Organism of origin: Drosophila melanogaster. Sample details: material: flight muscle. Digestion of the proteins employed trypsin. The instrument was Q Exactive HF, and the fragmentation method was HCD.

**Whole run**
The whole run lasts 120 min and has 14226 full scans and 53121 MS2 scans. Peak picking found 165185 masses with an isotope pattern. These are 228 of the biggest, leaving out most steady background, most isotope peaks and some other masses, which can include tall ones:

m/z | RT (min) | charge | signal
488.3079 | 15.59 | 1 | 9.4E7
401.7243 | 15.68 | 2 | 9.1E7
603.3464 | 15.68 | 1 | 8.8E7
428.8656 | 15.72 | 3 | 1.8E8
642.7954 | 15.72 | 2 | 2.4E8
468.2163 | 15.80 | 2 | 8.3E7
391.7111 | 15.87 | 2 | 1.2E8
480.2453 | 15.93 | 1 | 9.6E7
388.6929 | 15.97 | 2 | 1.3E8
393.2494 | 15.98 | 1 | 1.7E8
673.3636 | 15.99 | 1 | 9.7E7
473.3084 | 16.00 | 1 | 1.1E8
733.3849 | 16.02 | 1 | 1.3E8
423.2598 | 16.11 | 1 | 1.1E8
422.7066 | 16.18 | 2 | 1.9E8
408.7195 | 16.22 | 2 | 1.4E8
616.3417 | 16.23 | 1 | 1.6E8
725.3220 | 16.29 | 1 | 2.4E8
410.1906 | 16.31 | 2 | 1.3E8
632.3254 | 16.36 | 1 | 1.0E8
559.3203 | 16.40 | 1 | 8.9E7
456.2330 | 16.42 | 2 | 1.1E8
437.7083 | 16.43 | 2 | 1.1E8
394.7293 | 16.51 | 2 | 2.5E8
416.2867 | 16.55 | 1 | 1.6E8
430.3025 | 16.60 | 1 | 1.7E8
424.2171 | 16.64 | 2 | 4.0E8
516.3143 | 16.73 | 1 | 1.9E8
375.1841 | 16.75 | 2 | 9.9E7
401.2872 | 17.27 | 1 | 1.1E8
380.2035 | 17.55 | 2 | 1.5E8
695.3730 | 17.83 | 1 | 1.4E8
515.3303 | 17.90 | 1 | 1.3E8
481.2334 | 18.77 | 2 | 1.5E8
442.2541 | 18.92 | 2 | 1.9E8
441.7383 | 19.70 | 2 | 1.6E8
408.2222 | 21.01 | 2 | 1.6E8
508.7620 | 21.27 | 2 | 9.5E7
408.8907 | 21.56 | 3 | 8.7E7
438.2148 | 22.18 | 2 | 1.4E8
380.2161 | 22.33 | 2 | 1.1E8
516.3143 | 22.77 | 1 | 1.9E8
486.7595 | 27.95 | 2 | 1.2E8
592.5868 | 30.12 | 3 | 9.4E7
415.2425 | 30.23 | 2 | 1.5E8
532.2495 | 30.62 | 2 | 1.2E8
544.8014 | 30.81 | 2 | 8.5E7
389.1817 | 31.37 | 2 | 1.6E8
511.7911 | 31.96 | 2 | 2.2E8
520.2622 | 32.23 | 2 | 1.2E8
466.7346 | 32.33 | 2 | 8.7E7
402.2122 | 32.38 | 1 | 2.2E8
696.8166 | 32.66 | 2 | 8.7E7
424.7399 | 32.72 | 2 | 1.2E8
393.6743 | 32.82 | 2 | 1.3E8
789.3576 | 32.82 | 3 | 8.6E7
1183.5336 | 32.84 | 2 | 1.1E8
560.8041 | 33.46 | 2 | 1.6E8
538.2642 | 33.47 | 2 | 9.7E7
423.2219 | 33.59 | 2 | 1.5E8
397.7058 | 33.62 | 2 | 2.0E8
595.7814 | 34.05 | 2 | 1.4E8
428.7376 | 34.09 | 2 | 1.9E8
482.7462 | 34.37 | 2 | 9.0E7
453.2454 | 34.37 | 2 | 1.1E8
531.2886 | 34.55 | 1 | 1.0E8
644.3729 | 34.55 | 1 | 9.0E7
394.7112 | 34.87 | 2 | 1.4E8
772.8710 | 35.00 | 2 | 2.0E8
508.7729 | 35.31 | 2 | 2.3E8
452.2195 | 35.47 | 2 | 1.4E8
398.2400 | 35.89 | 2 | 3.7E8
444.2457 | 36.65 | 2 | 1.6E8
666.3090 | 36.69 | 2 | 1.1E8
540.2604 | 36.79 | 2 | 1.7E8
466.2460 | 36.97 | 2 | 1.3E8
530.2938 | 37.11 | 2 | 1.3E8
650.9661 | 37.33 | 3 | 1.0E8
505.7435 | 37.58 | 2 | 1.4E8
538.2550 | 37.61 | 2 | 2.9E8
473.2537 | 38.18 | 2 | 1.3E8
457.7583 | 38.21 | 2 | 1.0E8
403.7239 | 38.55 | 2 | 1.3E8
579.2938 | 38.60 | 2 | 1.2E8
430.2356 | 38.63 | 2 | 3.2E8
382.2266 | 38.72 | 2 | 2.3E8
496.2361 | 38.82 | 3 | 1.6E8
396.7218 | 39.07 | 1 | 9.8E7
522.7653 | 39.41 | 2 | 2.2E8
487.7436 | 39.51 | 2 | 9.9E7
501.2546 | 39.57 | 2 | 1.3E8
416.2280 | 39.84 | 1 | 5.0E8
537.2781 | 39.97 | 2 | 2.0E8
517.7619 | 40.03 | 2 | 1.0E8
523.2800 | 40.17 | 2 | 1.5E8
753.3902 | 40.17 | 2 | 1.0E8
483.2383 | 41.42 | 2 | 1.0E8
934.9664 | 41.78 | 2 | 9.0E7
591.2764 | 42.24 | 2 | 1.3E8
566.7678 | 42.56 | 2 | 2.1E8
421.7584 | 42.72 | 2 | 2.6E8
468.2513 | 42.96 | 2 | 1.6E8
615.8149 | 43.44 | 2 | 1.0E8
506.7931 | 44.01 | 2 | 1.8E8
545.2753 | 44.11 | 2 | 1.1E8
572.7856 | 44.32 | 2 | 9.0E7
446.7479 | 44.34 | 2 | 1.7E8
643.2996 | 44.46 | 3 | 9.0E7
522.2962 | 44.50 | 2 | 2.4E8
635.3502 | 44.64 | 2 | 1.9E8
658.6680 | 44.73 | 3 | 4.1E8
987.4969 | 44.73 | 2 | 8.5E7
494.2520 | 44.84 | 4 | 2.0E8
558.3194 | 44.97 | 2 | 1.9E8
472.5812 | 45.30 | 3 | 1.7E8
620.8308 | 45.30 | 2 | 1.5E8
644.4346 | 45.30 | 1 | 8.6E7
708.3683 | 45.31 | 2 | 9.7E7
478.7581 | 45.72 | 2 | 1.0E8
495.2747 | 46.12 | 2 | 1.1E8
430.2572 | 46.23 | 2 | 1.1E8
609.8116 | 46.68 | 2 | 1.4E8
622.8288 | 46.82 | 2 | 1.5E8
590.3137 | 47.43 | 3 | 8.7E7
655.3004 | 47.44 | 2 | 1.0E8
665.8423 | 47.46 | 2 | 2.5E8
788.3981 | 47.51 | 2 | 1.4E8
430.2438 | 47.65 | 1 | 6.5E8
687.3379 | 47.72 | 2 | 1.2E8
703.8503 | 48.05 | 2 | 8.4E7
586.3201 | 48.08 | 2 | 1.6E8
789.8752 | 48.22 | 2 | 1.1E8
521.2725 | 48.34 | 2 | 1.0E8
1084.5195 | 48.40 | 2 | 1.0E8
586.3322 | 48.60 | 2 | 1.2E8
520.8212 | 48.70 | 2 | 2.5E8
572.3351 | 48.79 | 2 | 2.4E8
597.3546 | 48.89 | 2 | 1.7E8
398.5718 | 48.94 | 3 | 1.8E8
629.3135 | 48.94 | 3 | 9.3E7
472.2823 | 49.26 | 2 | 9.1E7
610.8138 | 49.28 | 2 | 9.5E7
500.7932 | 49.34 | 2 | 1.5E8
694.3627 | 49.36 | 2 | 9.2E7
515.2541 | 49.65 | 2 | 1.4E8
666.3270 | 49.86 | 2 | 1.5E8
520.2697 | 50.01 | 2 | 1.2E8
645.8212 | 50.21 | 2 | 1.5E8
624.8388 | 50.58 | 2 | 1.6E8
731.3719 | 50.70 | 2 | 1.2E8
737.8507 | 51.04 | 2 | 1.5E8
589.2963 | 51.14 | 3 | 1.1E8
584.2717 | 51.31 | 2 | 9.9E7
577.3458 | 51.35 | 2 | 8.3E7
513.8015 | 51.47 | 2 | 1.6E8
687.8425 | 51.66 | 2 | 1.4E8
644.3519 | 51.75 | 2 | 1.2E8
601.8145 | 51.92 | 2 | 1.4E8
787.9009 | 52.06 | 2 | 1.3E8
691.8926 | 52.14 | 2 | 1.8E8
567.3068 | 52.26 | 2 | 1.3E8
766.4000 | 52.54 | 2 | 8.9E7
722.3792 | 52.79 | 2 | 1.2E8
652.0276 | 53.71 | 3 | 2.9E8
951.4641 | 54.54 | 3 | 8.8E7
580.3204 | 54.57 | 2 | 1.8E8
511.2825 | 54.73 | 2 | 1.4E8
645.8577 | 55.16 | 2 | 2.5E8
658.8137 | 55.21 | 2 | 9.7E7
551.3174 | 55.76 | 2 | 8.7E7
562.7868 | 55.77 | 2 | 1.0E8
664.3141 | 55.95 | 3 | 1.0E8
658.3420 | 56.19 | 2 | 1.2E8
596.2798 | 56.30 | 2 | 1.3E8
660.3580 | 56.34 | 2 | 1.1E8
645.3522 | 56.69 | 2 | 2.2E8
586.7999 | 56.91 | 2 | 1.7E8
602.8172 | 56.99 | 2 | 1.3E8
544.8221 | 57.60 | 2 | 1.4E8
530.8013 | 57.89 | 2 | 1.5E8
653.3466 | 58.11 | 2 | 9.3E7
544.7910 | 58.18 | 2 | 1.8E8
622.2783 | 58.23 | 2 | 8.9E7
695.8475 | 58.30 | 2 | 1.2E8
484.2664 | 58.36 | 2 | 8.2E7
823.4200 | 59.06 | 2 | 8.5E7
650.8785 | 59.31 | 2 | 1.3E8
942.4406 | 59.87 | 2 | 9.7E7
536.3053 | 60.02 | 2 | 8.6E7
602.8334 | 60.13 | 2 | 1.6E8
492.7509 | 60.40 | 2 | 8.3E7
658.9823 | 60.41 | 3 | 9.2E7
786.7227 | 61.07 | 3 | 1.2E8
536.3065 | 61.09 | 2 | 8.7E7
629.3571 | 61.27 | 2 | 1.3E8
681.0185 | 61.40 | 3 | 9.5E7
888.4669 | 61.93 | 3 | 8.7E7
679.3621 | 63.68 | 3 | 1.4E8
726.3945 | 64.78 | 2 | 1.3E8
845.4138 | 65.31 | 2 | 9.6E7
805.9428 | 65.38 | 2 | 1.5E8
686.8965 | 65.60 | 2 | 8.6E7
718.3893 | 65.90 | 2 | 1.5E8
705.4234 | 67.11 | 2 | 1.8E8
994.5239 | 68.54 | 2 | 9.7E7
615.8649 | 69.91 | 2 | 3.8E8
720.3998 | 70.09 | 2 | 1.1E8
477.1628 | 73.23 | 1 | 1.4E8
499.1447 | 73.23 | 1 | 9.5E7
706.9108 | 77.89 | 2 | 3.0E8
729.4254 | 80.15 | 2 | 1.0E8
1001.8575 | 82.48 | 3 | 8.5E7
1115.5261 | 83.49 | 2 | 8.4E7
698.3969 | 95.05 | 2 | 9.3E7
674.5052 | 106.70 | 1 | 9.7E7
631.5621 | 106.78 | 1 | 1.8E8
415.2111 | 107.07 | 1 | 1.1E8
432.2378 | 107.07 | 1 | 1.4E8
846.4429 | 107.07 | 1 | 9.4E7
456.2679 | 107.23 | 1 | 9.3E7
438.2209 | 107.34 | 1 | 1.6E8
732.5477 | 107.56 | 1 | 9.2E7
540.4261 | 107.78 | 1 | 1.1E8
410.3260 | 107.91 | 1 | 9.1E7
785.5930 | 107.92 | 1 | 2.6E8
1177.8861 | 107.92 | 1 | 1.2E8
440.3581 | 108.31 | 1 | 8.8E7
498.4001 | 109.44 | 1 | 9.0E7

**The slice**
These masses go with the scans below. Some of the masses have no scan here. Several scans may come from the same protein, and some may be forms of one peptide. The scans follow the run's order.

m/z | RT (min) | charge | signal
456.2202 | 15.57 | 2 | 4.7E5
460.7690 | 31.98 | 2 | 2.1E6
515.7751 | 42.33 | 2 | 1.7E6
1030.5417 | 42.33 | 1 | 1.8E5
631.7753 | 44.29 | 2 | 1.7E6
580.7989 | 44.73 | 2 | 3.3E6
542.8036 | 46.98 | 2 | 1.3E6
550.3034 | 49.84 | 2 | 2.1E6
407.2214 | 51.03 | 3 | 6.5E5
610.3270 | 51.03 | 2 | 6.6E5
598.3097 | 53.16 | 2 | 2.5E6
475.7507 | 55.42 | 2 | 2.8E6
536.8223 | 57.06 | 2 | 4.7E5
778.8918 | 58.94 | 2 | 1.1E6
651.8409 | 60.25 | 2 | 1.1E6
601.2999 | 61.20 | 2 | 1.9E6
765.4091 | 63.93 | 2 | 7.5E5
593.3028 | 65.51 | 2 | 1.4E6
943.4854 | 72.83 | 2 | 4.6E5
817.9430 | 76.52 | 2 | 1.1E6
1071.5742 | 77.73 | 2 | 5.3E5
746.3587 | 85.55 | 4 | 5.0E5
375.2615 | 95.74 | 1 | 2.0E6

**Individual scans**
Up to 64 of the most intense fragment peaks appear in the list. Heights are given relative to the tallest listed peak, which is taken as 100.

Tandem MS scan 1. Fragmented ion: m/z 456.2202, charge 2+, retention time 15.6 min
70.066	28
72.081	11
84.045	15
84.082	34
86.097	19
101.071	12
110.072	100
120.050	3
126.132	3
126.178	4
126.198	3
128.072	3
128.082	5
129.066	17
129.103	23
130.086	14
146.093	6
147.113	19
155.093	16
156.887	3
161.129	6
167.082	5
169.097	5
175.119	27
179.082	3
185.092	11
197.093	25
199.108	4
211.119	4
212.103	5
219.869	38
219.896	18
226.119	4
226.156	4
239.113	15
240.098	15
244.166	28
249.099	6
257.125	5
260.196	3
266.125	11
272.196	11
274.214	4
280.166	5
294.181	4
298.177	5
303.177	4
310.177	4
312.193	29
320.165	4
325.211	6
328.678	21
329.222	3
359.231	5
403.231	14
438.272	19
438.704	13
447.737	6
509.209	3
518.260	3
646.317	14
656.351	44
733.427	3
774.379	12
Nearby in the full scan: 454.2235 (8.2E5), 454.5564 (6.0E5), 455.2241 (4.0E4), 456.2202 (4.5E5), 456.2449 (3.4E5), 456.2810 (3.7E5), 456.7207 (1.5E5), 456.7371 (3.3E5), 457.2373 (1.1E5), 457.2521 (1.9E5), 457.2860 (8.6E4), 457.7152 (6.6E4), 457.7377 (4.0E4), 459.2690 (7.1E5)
Possible sequences: {"HQQDVER": "very high, 99%"}
From: Serine/threonine-protein kinase Tao (Tao, Q0KHQ5)
Fragment ions: 110.07 Imm-H | 175.12 y1 | 84.05 Imm-E-H2O | 646.32 y5 | 403.23 y3 | 774.38 y6 | 101.07 Imm-Q | 266.13 b2 | 72.08 Imm-V | 249.10 b2-NH3 | 509.21 b4 | 518.26 y4

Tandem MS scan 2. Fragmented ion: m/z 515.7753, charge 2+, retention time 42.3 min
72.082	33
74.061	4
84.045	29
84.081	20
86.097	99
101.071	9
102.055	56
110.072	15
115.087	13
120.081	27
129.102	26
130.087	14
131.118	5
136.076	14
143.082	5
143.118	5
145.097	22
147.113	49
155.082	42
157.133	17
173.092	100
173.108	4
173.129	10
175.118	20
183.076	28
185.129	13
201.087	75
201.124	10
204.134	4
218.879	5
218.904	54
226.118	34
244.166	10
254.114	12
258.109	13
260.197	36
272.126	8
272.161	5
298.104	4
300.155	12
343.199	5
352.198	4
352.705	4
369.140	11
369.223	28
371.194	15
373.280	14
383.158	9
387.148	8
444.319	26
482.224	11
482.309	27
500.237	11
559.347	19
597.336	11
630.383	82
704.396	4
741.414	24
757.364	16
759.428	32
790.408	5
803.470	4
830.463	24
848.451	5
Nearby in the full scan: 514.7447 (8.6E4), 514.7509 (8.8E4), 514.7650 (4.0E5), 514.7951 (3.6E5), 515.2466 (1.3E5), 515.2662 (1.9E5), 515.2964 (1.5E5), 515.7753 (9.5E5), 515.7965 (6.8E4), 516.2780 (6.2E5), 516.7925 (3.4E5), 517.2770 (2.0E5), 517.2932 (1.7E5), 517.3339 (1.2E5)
Possible sequences: {"EAAEADALIK": "very high, 99%"}
From: LD05247p (Dmel\CG8839, Q7K2E1)
Fragment ions: 173.09 a2 | 86.10 Imm-L/I | 630.38 y6 | 201.09 b2 | 102.06 a1 | 147.11 y1 | 260.20 y2 | 759.43 y7 | 84.05 Imm-E-H2O | 183.08 b2-H2O | 129.10 y1-H2O | 444.32 y4 | 830.46 y8 | 741.41 y7-H2O | 84.08 Imm-K-NH3 | 559.35 y5 | 157.13 AL-CO internal | 371.19 ADAL internal | 373.28 y3 | 130.09 y1-NH3 | 115.09 AA-CO internal | 258.11 ADA internal | 185.13 AL internal | 254.11 b3-H2O | 300.16 DAL internal | 383.16 b4-H2O | 387.15 AEAD internal | 272.13 b3 | 143.08 AA internal

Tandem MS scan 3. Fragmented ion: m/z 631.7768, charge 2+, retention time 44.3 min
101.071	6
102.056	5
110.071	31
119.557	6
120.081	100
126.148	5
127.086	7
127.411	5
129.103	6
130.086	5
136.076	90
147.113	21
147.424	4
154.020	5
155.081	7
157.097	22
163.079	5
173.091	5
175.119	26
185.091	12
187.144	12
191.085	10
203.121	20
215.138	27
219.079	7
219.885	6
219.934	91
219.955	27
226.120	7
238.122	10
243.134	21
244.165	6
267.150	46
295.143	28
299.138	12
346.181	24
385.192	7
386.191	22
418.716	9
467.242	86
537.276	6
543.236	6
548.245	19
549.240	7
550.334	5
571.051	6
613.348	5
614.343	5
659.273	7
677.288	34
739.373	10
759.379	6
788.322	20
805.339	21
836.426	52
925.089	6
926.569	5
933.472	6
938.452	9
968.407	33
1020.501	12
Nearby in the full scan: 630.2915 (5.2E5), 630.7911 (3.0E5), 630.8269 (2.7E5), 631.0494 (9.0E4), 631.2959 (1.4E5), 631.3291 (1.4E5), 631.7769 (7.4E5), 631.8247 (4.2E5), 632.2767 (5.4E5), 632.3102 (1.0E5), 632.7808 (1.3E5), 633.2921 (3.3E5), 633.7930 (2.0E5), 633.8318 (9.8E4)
Possible sequences: {"FFYQESDGGGR": "very high, 99%"}
From: LD05247p (Dmel\CG8839, Q7K2E1)
Fragment ions: 120.08 Imm-F | 136.08 Imm-Y | 267.15 a2 | 677.29 y7 | 968.41 y9 | 295.14 b2 | 175.12 y1 | 346.18 y4 | 805.34 y8 | 788.32 y8-NH3 | 548.25 y6 | 659.27 y7-H2O | 549.24 y10-H2O++ | 101.07 Imm-Q | 102.06 Imm-E

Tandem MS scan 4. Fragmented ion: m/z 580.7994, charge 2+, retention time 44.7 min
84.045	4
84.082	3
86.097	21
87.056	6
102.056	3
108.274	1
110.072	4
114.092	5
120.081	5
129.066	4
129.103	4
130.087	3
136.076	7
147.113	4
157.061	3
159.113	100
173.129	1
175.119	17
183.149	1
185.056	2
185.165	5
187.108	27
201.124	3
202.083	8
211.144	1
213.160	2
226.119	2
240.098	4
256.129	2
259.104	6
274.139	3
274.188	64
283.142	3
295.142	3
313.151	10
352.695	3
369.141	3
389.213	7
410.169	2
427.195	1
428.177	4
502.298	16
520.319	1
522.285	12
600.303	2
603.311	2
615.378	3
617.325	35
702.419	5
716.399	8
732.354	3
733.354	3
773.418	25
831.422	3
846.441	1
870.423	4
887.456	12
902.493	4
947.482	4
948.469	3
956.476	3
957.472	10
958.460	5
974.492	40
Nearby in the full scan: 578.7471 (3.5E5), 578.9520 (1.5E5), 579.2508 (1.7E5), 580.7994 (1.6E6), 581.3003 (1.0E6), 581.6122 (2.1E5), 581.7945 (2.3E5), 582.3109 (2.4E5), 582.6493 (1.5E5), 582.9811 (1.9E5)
Possible sequences: {"SVSNGVDLDVR": "very high, 99%"}
From: GH22837p (neo, Q9VAG2)
Fragment ions: 159.11 a2 | 274.19 y2 | 974.49 y9 | 617.33 y5 | 187.11 b2 | 773.42 y7 | 86.10 Imm-L/I | 175.12 y1 | 502.30 y4 | 887.46 y8 | 957.47 y9-NH3 | 202.08 SN internal | 716.40 y6 | 389.21 y3 | 259.10 SNG internal | 87.06 Imm-N | 870.42 y8-NH3 | 428.18 b5-NH3 | 956.48 y9-H2O | 274.14 b3 | 256.13 b3-H2O | 600.30 y5-NH3 | 427.20 b5-H2O

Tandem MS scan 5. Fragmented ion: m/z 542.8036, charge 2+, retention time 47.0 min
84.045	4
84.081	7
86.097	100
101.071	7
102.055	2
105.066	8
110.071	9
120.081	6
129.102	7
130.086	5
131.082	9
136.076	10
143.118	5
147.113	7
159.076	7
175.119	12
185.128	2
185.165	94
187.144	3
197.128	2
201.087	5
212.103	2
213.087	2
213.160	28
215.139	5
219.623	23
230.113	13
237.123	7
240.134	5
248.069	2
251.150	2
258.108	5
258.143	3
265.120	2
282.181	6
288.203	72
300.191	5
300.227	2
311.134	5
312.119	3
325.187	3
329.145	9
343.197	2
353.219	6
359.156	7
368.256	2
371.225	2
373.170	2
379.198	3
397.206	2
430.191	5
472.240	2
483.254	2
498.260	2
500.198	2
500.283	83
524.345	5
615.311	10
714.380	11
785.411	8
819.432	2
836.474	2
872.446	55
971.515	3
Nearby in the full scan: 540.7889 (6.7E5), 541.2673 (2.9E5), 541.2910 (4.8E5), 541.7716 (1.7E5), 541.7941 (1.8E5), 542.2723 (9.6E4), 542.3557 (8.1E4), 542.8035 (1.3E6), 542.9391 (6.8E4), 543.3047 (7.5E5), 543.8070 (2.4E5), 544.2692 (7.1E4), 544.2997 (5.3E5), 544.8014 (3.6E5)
Possible sequences: {"LVSAVDPDLR": "very high, 99%"}
From: LD05247p (Dmel\CG8839, Q7K2E1)
Fragment ions: 86.10 Imm-L/I | 185.17 a2 | 500.28 y4 | 288.20 y2 | 872.45 y8 | 213.16 b2 | 175.12 y1 | 714.38 y6 | 615.31 y5 | 131.08 SA-CO internal | 785.41 y7 | 159.08 SA internal | 353.22 b4-H2O | 282.18 b3-H2O | 300.19 b3 | 240.13 VSA-H2O internal | 258.14 VSA internal | 971.52 y9 | 213.09 DP internal | 483.25 y4-NH3 | 373.17 SAVD internal | 371.23 b4

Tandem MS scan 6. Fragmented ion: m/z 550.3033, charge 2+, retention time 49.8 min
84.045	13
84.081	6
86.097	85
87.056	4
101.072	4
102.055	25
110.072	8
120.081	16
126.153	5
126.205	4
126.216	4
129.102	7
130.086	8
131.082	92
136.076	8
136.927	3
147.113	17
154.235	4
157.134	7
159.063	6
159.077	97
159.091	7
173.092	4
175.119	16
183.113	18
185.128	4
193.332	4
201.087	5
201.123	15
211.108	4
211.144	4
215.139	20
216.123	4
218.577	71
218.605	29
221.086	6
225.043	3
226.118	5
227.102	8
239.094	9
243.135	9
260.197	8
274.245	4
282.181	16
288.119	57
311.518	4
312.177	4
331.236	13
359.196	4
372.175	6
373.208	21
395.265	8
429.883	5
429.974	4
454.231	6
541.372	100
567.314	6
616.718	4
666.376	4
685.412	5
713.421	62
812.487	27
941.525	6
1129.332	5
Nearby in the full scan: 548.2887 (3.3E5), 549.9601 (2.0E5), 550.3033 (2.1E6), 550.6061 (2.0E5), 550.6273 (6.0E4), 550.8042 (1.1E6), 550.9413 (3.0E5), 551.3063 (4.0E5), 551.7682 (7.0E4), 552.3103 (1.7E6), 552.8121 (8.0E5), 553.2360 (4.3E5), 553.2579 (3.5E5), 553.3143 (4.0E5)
Possible sequences: {"SAEVGDPLALK": "very high, 99%"}
From: GH22837p (neo, Q9VAG2)
Fragment ions: 541.37 y5 | 159.08 b2 | 131.08 a2 | 86.10 Imm-L/I | 713.42 y7 | 288.12 b3 | 812.49 y8 | 102.06 Imm-E | 147.11 y1 | 282.18 PLA internal | 331.24 y3 | 84.05 Imm-E-H2O | 395.27 PLAL internal | 260.20 y2 | 130.09 y1-NH3 | 157.13 LA-CO internal | 129.10 y1-H2O | 941.53 y9 | 84.08 Imm-K-NH3 | 201.09 AE internal | 173.09 AE-CO internal | 185.13 LA internal | 211.14 PL internal

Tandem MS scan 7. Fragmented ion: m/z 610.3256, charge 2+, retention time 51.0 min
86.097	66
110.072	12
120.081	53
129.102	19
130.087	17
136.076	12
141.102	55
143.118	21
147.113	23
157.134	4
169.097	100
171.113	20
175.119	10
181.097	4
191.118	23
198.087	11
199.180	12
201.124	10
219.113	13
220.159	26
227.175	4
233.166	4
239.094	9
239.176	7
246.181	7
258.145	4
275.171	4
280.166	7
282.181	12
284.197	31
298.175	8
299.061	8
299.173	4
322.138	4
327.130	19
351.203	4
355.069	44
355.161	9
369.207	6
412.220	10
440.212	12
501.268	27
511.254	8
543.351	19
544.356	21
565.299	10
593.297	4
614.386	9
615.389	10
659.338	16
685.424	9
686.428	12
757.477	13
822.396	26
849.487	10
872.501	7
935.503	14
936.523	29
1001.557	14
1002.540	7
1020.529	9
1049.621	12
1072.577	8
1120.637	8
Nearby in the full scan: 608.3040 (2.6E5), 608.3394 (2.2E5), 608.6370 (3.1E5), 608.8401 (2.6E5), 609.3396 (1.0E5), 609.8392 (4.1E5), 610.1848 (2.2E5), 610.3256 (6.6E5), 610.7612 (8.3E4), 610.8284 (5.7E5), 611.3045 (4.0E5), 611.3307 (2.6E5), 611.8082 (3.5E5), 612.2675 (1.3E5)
Possible sequences: {"FAEDLRPMLK": "high, 90%"}
From: LD05247p (Dmel\CG8839, Q7K2E1)
Fragment ions: 86.10 Imm-L/I | 120.08 Imm-F | 501.27 y8++ | 191.12 a2 | 147.11 y1 | 129.10 y1-H2O | 130.09 y1-NH3 | 1001.56 y8 | 757.48 y6 | 219.11 b2 | 1072.58 y9 | 872.50 y7

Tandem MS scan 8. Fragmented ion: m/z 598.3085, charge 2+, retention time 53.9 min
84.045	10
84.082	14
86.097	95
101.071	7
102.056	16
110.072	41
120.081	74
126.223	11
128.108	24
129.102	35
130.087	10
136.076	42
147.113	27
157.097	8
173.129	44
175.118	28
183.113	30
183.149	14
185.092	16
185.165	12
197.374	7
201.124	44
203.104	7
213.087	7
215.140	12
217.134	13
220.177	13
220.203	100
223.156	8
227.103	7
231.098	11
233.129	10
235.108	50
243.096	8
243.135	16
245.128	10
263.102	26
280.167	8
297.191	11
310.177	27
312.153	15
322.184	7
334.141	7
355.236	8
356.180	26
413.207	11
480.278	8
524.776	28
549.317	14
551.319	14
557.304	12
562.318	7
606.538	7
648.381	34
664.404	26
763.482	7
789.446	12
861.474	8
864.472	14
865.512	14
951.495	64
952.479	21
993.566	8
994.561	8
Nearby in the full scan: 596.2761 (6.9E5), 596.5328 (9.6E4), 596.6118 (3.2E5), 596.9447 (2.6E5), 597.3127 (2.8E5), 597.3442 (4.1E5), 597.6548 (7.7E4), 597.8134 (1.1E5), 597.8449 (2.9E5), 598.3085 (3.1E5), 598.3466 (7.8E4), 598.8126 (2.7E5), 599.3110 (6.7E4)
Possible sequences: {"FPSSEVVQFR": "very high, 99%"}
From: GH22837p (neo, Q9VAG2)
Fragment ions: 120.08 Imm-F | 951.50 y8 | 648.38 y5 | 175.12 y1 | 524.78 y9++ | 102.06 Imm-E | 864.47 y7 | 549.32 y4 | 217.13 a2 | 84.05 Imm-E-H2O | 245.13 b2 | 101.07 Imm-Q | 322.18 y2
Likely interfering peptide: VTETVLAAVYK (2+, m/z 597.34): 147.11 y1 | 201.12 b2 | 310.18 y2 | 480.28 y4 | 551.32 y5 | 664.40 y6 | 993.57 y9

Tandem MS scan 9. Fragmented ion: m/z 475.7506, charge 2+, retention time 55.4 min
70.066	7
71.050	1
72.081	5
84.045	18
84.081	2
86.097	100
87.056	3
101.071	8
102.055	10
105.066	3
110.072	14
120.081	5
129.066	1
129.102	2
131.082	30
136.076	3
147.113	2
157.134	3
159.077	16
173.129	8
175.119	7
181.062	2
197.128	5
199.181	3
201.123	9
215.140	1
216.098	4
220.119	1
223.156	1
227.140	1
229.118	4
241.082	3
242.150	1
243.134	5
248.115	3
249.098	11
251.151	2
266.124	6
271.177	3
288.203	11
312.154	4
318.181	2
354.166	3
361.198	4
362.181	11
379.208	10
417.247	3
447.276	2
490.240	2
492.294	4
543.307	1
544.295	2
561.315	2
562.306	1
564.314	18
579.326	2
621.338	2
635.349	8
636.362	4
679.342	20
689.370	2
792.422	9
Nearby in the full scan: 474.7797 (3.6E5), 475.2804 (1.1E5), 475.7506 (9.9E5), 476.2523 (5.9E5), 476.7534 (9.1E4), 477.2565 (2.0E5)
Possible sequences: {"SALDFELR": "very high, 99%"}
From: GH22837p (neo, Q9VAG2)
Fragment ions: 86.10 Imm-L/I | 131.08 a2 | 679.34 y5 | 564.31 y4 | 84.05 Imm-E-H2O | 159.08 b2 | 288.20 y2 | 102.06 Imm-E | 201.12 LD-CO internal | 792.42 y6 | 175.12 y1 | 243.13 EL internal | 120.08 Imm-F | 229.12 LD internal | 417.25 y3 | 271.18 y2-NH3 | 215.14 EL-CO internal

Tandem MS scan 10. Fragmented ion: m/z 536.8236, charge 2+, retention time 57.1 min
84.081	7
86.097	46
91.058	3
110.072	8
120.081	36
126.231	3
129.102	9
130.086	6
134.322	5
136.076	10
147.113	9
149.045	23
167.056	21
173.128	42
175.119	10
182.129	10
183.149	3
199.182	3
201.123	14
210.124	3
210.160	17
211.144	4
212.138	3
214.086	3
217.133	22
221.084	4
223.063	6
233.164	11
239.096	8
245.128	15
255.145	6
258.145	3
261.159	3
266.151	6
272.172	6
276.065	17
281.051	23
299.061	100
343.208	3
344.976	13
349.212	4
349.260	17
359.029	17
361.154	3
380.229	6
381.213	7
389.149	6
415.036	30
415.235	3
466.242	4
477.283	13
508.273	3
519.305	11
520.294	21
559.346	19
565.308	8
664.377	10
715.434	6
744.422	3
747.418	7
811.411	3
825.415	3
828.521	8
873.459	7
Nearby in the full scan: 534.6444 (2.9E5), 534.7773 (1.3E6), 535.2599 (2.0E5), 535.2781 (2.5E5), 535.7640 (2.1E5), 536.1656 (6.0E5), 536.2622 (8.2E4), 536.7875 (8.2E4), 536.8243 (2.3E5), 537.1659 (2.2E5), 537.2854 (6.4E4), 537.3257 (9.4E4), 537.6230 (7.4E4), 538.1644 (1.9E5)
Possible sequences: {"PFLGVPITTK": "moderate, 80%"}
From: LD05247p (Dmel\CG8839, Q7K2E1), if the peptide is right
Fragment ions: 86.10 Imm-L/I | 120.08 Imm-F | 217.13 a2 | 559.35 y5 | 245.13 b2 | 147.11 y1 | 129.10 y1-H2O | 828.52 y8 | 84.08 Imm-K-NH3 | 715.43 y7 | 130.09 y1-NH3 | 349.21 y3 | 415.24 b4

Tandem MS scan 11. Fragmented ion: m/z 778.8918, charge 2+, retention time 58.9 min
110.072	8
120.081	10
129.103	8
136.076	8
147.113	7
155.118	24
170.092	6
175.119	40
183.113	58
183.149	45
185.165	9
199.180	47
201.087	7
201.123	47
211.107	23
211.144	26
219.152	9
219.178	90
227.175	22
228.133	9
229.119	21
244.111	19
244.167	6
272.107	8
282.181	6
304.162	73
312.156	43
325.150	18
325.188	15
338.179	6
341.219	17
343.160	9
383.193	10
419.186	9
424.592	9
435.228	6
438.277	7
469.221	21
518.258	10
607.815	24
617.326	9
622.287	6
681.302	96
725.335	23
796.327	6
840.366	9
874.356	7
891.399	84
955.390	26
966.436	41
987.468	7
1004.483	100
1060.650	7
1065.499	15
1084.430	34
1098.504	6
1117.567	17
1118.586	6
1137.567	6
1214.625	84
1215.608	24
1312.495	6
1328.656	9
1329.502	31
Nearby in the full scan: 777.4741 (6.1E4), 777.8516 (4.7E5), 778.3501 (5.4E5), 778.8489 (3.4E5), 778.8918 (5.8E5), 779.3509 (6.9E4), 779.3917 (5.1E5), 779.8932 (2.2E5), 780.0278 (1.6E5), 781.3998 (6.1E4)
Possible sequences: {"EVNPILNC[Carbamidomethyl]VVDER": "very high, 99%"}
From: LD05247p (Dmel\CG8839, Q7K2E1)
Fragment ions: 1004.48 y8 | 1214.63 y10 | 891.40 y7 | 304.16 y2 | 201.12 a2 | 175.12 y1 | 607.82 y10++ | 211.11 b2-H2O | 229.12 b2 | 325.15 b3-H2O | 1117.57 y9 | 341.22 ILN internal | 325.19 NPI internal | 518.26 y4 | 617.33 y5 | 419.19 y3 | 343.16 b3 | 1328.66 y11 | 987.47 y8-NH3

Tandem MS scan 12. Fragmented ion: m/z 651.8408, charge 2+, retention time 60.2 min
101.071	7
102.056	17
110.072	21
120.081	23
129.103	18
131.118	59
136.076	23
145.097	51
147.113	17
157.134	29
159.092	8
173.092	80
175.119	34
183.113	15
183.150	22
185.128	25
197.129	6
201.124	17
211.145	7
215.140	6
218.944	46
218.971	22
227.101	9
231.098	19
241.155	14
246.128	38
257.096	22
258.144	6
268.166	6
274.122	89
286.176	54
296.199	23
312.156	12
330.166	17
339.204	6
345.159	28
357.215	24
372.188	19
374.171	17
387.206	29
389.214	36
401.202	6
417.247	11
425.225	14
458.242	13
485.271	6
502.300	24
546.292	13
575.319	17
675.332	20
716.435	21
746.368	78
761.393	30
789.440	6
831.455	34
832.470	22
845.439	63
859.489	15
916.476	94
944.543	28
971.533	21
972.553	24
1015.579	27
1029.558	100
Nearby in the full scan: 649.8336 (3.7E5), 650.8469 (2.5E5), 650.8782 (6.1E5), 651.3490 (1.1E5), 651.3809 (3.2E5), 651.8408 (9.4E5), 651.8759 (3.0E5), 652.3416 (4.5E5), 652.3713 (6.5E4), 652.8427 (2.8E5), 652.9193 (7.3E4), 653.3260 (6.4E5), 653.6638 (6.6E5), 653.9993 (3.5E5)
Possible sequences: {"LC[Carbamidomethyl]LAVAEELER": "very high, 99%"}
From: LD05247p (Dmel\CG8839, Q7K2E1)
Fragment ions: 1029.56 y9 | 916.48 y8 | 274.12 b2 | 746.37 y6 | 845.44 y7 | 246.13 a2 | 175.12 y1 | 387.21 b3 | 345.16 C[Carbamidomethyl]LA internal | 675.33 y5 | 102.06 Imm-E | 458.24 b4 | 546.29 y4 | 417.25 y3

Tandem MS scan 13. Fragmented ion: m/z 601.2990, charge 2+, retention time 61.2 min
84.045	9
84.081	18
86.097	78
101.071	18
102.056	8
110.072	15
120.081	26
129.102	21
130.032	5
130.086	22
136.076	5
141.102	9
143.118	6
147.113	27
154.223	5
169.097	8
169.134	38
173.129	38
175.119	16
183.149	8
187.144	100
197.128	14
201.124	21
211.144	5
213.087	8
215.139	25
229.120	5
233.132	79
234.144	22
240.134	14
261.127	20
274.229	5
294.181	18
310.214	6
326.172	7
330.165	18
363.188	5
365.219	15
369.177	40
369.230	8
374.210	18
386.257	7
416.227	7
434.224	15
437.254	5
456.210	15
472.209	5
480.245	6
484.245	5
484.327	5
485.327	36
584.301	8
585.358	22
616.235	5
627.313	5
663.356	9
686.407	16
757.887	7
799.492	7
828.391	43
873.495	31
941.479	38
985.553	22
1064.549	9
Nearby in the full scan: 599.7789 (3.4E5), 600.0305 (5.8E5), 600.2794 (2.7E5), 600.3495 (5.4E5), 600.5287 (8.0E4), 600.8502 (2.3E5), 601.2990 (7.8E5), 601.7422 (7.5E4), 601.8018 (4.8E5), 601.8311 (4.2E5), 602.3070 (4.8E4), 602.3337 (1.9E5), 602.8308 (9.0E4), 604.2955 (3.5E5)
Possible sequences: {"M[Oxidation]LLSNFDAFK": "very high, 99%"}
From: GH22837p (neo, Q9VAG2)
Fragment ions: 233.13 a2 | 86.10 Imm-L/I | 828.39 y7 | 941.48 y8 | 147.11 y1 | 120.08 Imm-F | 130.09 y1-NH3 | 129.10 y1-H2O | 261.13 b2 | 84.08 Imm-K-NH3 | 374.21 b3 | 294.18 y2 | 365.22 y3 | 197.13 b2-CH4SO | 310.21 b3-CH4SO | 480.25 y4 | 627.31 y5

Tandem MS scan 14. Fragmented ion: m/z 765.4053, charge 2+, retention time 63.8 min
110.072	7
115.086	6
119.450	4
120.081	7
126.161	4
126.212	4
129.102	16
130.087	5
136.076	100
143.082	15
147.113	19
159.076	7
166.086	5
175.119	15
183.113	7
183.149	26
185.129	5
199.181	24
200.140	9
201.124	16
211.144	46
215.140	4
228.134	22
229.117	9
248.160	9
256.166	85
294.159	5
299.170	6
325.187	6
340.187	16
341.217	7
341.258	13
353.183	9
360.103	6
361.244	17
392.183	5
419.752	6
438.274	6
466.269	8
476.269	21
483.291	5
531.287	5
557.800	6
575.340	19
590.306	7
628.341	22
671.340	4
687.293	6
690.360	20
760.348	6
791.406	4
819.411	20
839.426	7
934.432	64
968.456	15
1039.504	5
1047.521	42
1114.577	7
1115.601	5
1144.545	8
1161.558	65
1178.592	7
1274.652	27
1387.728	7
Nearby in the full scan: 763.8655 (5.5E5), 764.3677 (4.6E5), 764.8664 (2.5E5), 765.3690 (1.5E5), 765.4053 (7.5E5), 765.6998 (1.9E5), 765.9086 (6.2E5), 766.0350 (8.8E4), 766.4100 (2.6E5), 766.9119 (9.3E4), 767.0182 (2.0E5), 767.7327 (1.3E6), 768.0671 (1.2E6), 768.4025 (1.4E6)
Possible sequences: {"AALLNLDEDVDLTK": "very high, 99%"}
From: LD05247p (Dmel\CG8839, Q7K2E1)
Fragment ions: 256.17 b3 | 1161.56 y10 | 934.43 y8 | 1047.52 y9 | 1274.65 y11 | 228.13 LN internal | 476.27 y4 | 690.36 y6 | 819.41 y7 | 575.34 y5 | 147.11 y1 | 361.24 y3 | 201.12 LD-CO internal | 129.10 y1-H2O | 143.08 b2 | 229.12 LD internal | 200.14 LN-CO internal | 248.16 y2 | 1144.55 y10-NH3 | 466.27 b5-NH3 | 341.22 LLN internal | 1387.73 y12 | 360.10 DED internal | 115.09 a2 | 130.09 y1-NH3 | 185.13 AL internal | 483.29 b5 | 215.14 LT internal

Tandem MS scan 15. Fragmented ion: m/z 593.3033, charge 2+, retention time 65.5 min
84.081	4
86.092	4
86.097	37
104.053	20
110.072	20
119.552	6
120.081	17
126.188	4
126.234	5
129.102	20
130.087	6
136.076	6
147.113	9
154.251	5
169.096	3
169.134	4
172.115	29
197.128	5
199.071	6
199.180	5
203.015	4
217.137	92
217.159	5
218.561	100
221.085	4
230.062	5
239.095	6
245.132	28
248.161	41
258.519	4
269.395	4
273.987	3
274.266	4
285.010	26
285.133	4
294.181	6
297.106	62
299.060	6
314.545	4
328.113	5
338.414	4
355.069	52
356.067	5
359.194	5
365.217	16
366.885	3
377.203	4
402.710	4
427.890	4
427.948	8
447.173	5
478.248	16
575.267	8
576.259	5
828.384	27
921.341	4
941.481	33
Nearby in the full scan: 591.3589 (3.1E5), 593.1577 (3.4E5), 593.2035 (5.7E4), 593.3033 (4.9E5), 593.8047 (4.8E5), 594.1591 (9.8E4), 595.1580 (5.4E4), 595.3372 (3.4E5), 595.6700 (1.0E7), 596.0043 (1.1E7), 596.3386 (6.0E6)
Compared with scan 13, the neutral mass is about 15.99 Da lighter. Shared peaks include that scan's y1, y2, y3, y7 and y8. Shifted by that mass: scan 13's b2 to 245.13.
Possible sequences: {"MLLSNFDAFK": "very high, 99%"}
From: GH22837p (neo, Q9VAG2)
Fragment ions: 217.14 a2 | 86.10 Imm-L/I | 941.48 y8 | 245.13 b2 | 828.38 y7 | 104.05 Imm-M | 129.10 y1-H2O | 120.08 Imm-F | 365.22 y3 | 147.11 y1 | 294.18 y2 | 130.09 y1-NH3 | 84.08 Imm-K-NH3

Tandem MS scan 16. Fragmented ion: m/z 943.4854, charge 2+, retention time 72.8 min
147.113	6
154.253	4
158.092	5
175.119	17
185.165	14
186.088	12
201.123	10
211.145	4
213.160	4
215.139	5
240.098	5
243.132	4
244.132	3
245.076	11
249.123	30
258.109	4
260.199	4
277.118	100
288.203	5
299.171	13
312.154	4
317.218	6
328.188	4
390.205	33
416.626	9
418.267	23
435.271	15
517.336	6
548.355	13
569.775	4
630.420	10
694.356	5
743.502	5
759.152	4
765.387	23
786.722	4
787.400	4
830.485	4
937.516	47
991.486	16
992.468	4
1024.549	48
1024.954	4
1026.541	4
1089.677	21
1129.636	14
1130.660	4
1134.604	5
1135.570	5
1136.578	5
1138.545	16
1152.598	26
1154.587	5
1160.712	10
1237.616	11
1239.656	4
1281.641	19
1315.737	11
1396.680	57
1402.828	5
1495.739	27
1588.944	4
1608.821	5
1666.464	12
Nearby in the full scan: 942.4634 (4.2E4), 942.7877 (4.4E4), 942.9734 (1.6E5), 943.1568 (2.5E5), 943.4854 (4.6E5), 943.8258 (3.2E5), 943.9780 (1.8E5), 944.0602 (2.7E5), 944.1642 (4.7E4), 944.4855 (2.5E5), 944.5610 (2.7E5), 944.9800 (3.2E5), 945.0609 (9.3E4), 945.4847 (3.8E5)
Possible sequences: {"FEIVDEQSPYEIFIR isolated at M+1": "high, 90%"}
From: GH22837p (neo, Q9VAG2)
Fragment ions: 277.12 b2 | 1396.68 y11 | 1024.55 y8 | 937.52 y7 | 390.21 b3 | 249.12 a2 | 1495.74 y12 | 1152.60 y9 | 1281.64 y10 | 175.12 y1 | 435.27 y3 | 185.17 IV-CO internal | 548.36 y4 | 245.08 DE internal | 215.14 EI-CO internal | 1136.58 y9-NH3 M+1 | 1135.57 y9-NH3 | 1134.60 y9-H2O | 1608.82 y13 | 158.09 y1-NH3 | 288.20 y2 | 240.10 EQ-H2O internal | 213.16 IV internal | 258.11 EQ internal | 243.13 EI internal | 328.19 IVD internal

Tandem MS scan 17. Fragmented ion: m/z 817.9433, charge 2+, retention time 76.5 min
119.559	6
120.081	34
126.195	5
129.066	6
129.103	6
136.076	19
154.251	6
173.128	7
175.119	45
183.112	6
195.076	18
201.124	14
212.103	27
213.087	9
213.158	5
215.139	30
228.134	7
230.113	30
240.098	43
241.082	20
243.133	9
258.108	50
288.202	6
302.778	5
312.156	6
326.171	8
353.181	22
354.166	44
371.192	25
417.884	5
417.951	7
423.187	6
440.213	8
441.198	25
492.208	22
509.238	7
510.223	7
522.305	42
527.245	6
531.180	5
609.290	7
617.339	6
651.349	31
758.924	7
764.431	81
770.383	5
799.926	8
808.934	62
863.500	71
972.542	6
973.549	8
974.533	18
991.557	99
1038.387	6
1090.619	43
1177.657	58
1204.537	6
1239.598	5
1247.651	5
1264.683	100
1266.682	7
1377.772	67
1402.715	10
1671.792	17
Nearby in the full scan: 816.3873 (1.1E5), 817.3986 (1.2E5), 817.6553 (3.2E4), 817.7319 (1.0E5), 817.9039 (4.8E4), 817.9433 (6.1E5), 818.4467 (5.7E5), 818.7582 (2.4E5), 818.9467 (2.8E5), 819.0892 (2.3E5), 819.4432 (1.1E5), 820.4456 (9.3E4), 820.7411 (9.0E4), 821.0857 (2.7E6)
Possible sequences: {"QELSSVQVLESFIR": "very high, 99%"}
From: LD05247p (Dmel\CG8839, Q7K2E1)
Fragment ions: 1264.68 y11 | 991.56 y8 | 764.43 y6 | 863.50 y7 | 1377.77 y12 | 808.93 prec-H2O++ | 1177.66 y10 | 258.11 b2 | 175.12 y1 | 354.17 b3-NH3 | 240.10 b2-H2O | 1090.62 y9 | 522.31 y4 | 120.08 Imm-F | 651.35 y5 | 230.11 a2 | 215.14 EL-CO internal | 371.19 b3 | 441.20 b4-NH3 | 353.18 b3-H2O | 241.08 b2-NH3 | 974.53 y8-NH3 | 201.12 LS internal | 243.13 EL internal | 440.21 b4-H2O | 973.55 y8-H2O | 173.13 LS-CO internal | 228.13 VQ internal | 183.11 LS-H2O internal | 288.20 y2 | 527.25 b5-H2O | 1247.65 y11-NH3 | 213.16 VL internal

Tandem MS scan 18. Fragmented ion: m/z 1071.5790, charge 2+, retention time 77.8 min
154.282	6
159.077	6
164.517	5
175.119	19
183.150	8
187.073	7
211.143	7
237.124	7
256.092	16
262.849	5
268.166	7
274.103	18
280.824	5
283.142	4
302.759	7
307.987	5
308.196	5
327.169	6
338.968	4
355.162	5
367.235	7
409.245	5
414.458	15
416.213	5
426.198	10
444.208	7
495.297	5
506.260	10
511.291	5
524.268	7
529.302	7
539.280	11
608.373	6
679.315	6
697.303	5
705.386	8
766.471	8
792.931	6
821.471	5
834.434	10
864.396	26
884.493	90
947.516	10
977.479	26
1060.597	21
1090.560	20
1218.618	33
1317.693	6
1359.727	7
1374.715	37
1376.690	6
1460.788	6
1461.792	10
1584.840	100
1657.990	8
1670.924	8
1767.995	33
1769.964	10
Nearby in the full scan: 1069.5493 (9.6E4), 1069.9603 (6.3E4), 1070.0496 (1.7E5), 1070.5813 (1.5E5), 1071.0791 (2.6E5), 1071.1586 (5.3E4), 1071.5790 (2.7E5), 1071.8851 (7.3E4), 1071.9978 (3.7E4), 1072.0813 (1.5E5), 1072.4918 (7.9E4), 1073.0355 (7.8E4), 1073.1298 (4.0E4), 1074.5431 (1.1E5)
Possible sequences: {"GESVPPITDAILLESATSLAR isolated at M+2": "very high, 99%"}
From: LD05247p (Dmel\CG8839, Q7K2E1)
Fragment ions: 884.49 y17++ | 1768.00 y17 | 1060.60 y10 | 175.12 y1 | 274.10 b3 | 256.09 b3-H2O | 1461.79 y14 M+1 | 947.52 y9 | 834.43 y8 | 705.39 y7 | 1670.92 y16 | 524.27 PPITD internal | 529.30 y5-H2O | 1359.73 y13 | 187.07 b2 | 1460.79 y14 | 159.08 a2 | 308.20 PPI internal | 409.25 PPIT internal | 355.16 b4-H2O
Likely interfering peptide: LGSEGLPLGVQIIANFNQDR (2+, m/z 1071.07): 444.21 b5 | 679.32 y5 | 864.40 y7 | 977.48 y8 | 1090.56 y9 | 1218.62 y10 | 1317.69 y11 | 1374.72 y12 | 1584.84 y14

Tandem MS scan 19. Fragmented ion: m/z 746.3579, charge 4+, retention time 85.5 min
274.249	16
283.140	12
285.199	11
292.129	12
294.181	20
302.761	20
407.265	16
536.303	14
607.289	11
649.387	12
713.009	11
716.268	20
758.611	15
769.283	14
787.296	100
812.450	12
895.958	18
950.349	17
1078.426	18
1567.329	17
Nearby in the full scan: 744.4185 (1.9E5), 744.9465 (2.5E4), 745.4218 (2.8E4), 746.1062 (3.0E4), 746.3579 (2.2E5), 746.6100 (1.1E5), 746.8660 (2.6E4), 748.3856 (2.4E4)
Possible sequences: {"DDSGHGFAYQLGNLNHDINTYLELFK isolated at M+1": "high, 90%"}
From: LD05247p (Dmel\CG8839, Q7K2E1)
Fragment ions: 787.30 b8 | 716.27 b7 | 294.18 y2 | 1078.43 b10 | 895.96 y15++ | 950.35 b9 | 407.27 y3 | 536.30 y4 | 769.28 b8-H2O | 812.45 y6 | 649.39 y5 | 292.13 YQ internal

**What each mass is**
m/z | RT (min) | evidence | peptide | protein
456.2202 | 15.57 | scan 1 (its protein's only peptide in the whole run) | HQQDVER | Tao (rests on one peptide)
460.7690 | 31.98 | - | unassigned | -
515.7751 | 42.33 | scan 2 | EAAEADALIK | LD05247p (Q7K2E1)
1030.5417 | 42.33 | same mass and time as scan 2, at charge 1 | EAAEADALIK | LD05247p (Q7K2E1)
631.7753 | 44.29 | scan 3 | FFYQESDGGGR | LD05247p (Q7K2E1)
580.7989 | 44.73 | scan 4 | SVSNGVDLDVR | neo
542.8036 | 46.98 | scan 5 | LVSAVDPDLR | LD05247p (Q7K2E1)
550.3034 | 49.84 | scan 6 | SAEVGDPLALK | neo
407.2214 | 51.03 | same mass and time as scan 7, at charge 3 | FAEDLRPMLK | LD05247p (Q7K2E1)
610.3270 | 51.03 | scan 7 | FAEDLRPMLK | LD05247p (Q7K2E1)
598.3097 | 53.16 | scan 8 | FPSSEVVQFR | neo
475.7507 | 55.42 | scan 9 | SALDFELR | neo
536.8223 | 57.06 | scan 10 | PFLGVPITTK (uncertain) | LD05247p (Q7K2E1), if the peptide is right
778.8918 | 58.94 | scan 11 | EVNPILNC[Carbamidomethyl]VVDER | LD05247p (Q7K2E1)
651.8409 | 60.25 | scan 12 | LC[Carbamidomethyl]LAVAEELER | LD05247p (Q7K2E1)
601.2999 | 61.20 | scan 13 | M[Oxidation]LLSNFDAFK | neo
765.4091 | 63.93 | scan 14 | AALLNLDEDVDLTK | LD05247p (Q7K2E1)
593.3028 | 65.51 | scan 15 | MLLSNFDAFK | neo
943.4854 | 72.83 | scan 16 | FEIVDEQSPYEIFIR isolated at M+1 | neo
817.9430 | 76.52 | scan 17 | QELSSVQVLESFIR | LD05247p (Q7K2E1)
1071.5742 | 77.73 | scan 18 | GESVPPITDAILLESATSLAR isolated at M+2 | LD05247p (Q7K2E1)
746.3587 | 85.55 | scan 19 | DDSGHGFAYQLGNLNHDINTYLELFK isolated at M+1 | LD05247p (Q7K2E1)
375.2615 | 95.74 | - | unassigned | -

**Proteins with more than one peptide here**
- Scans 2, 3, 5, 7, 11, 12, 14, 17, 18 and 19: 10 peptides of LD05247p (Dmel\CG8839, Q7K2E1). These scans cover residues 35-55, 60-73, 77-89, 96-105, 273-282, 289-302, 305-325, 365-390 and 507-517 of its 529 residues. Scan 10 may belong here too.
- Scans 4, 6, 8, 9, 13, 15 and 16: 6 peptides of GH22837p (neo, Q9VAG2). These scans cover residues 416-423, 473-483, 516-541 and 581-600 of its 744 residues.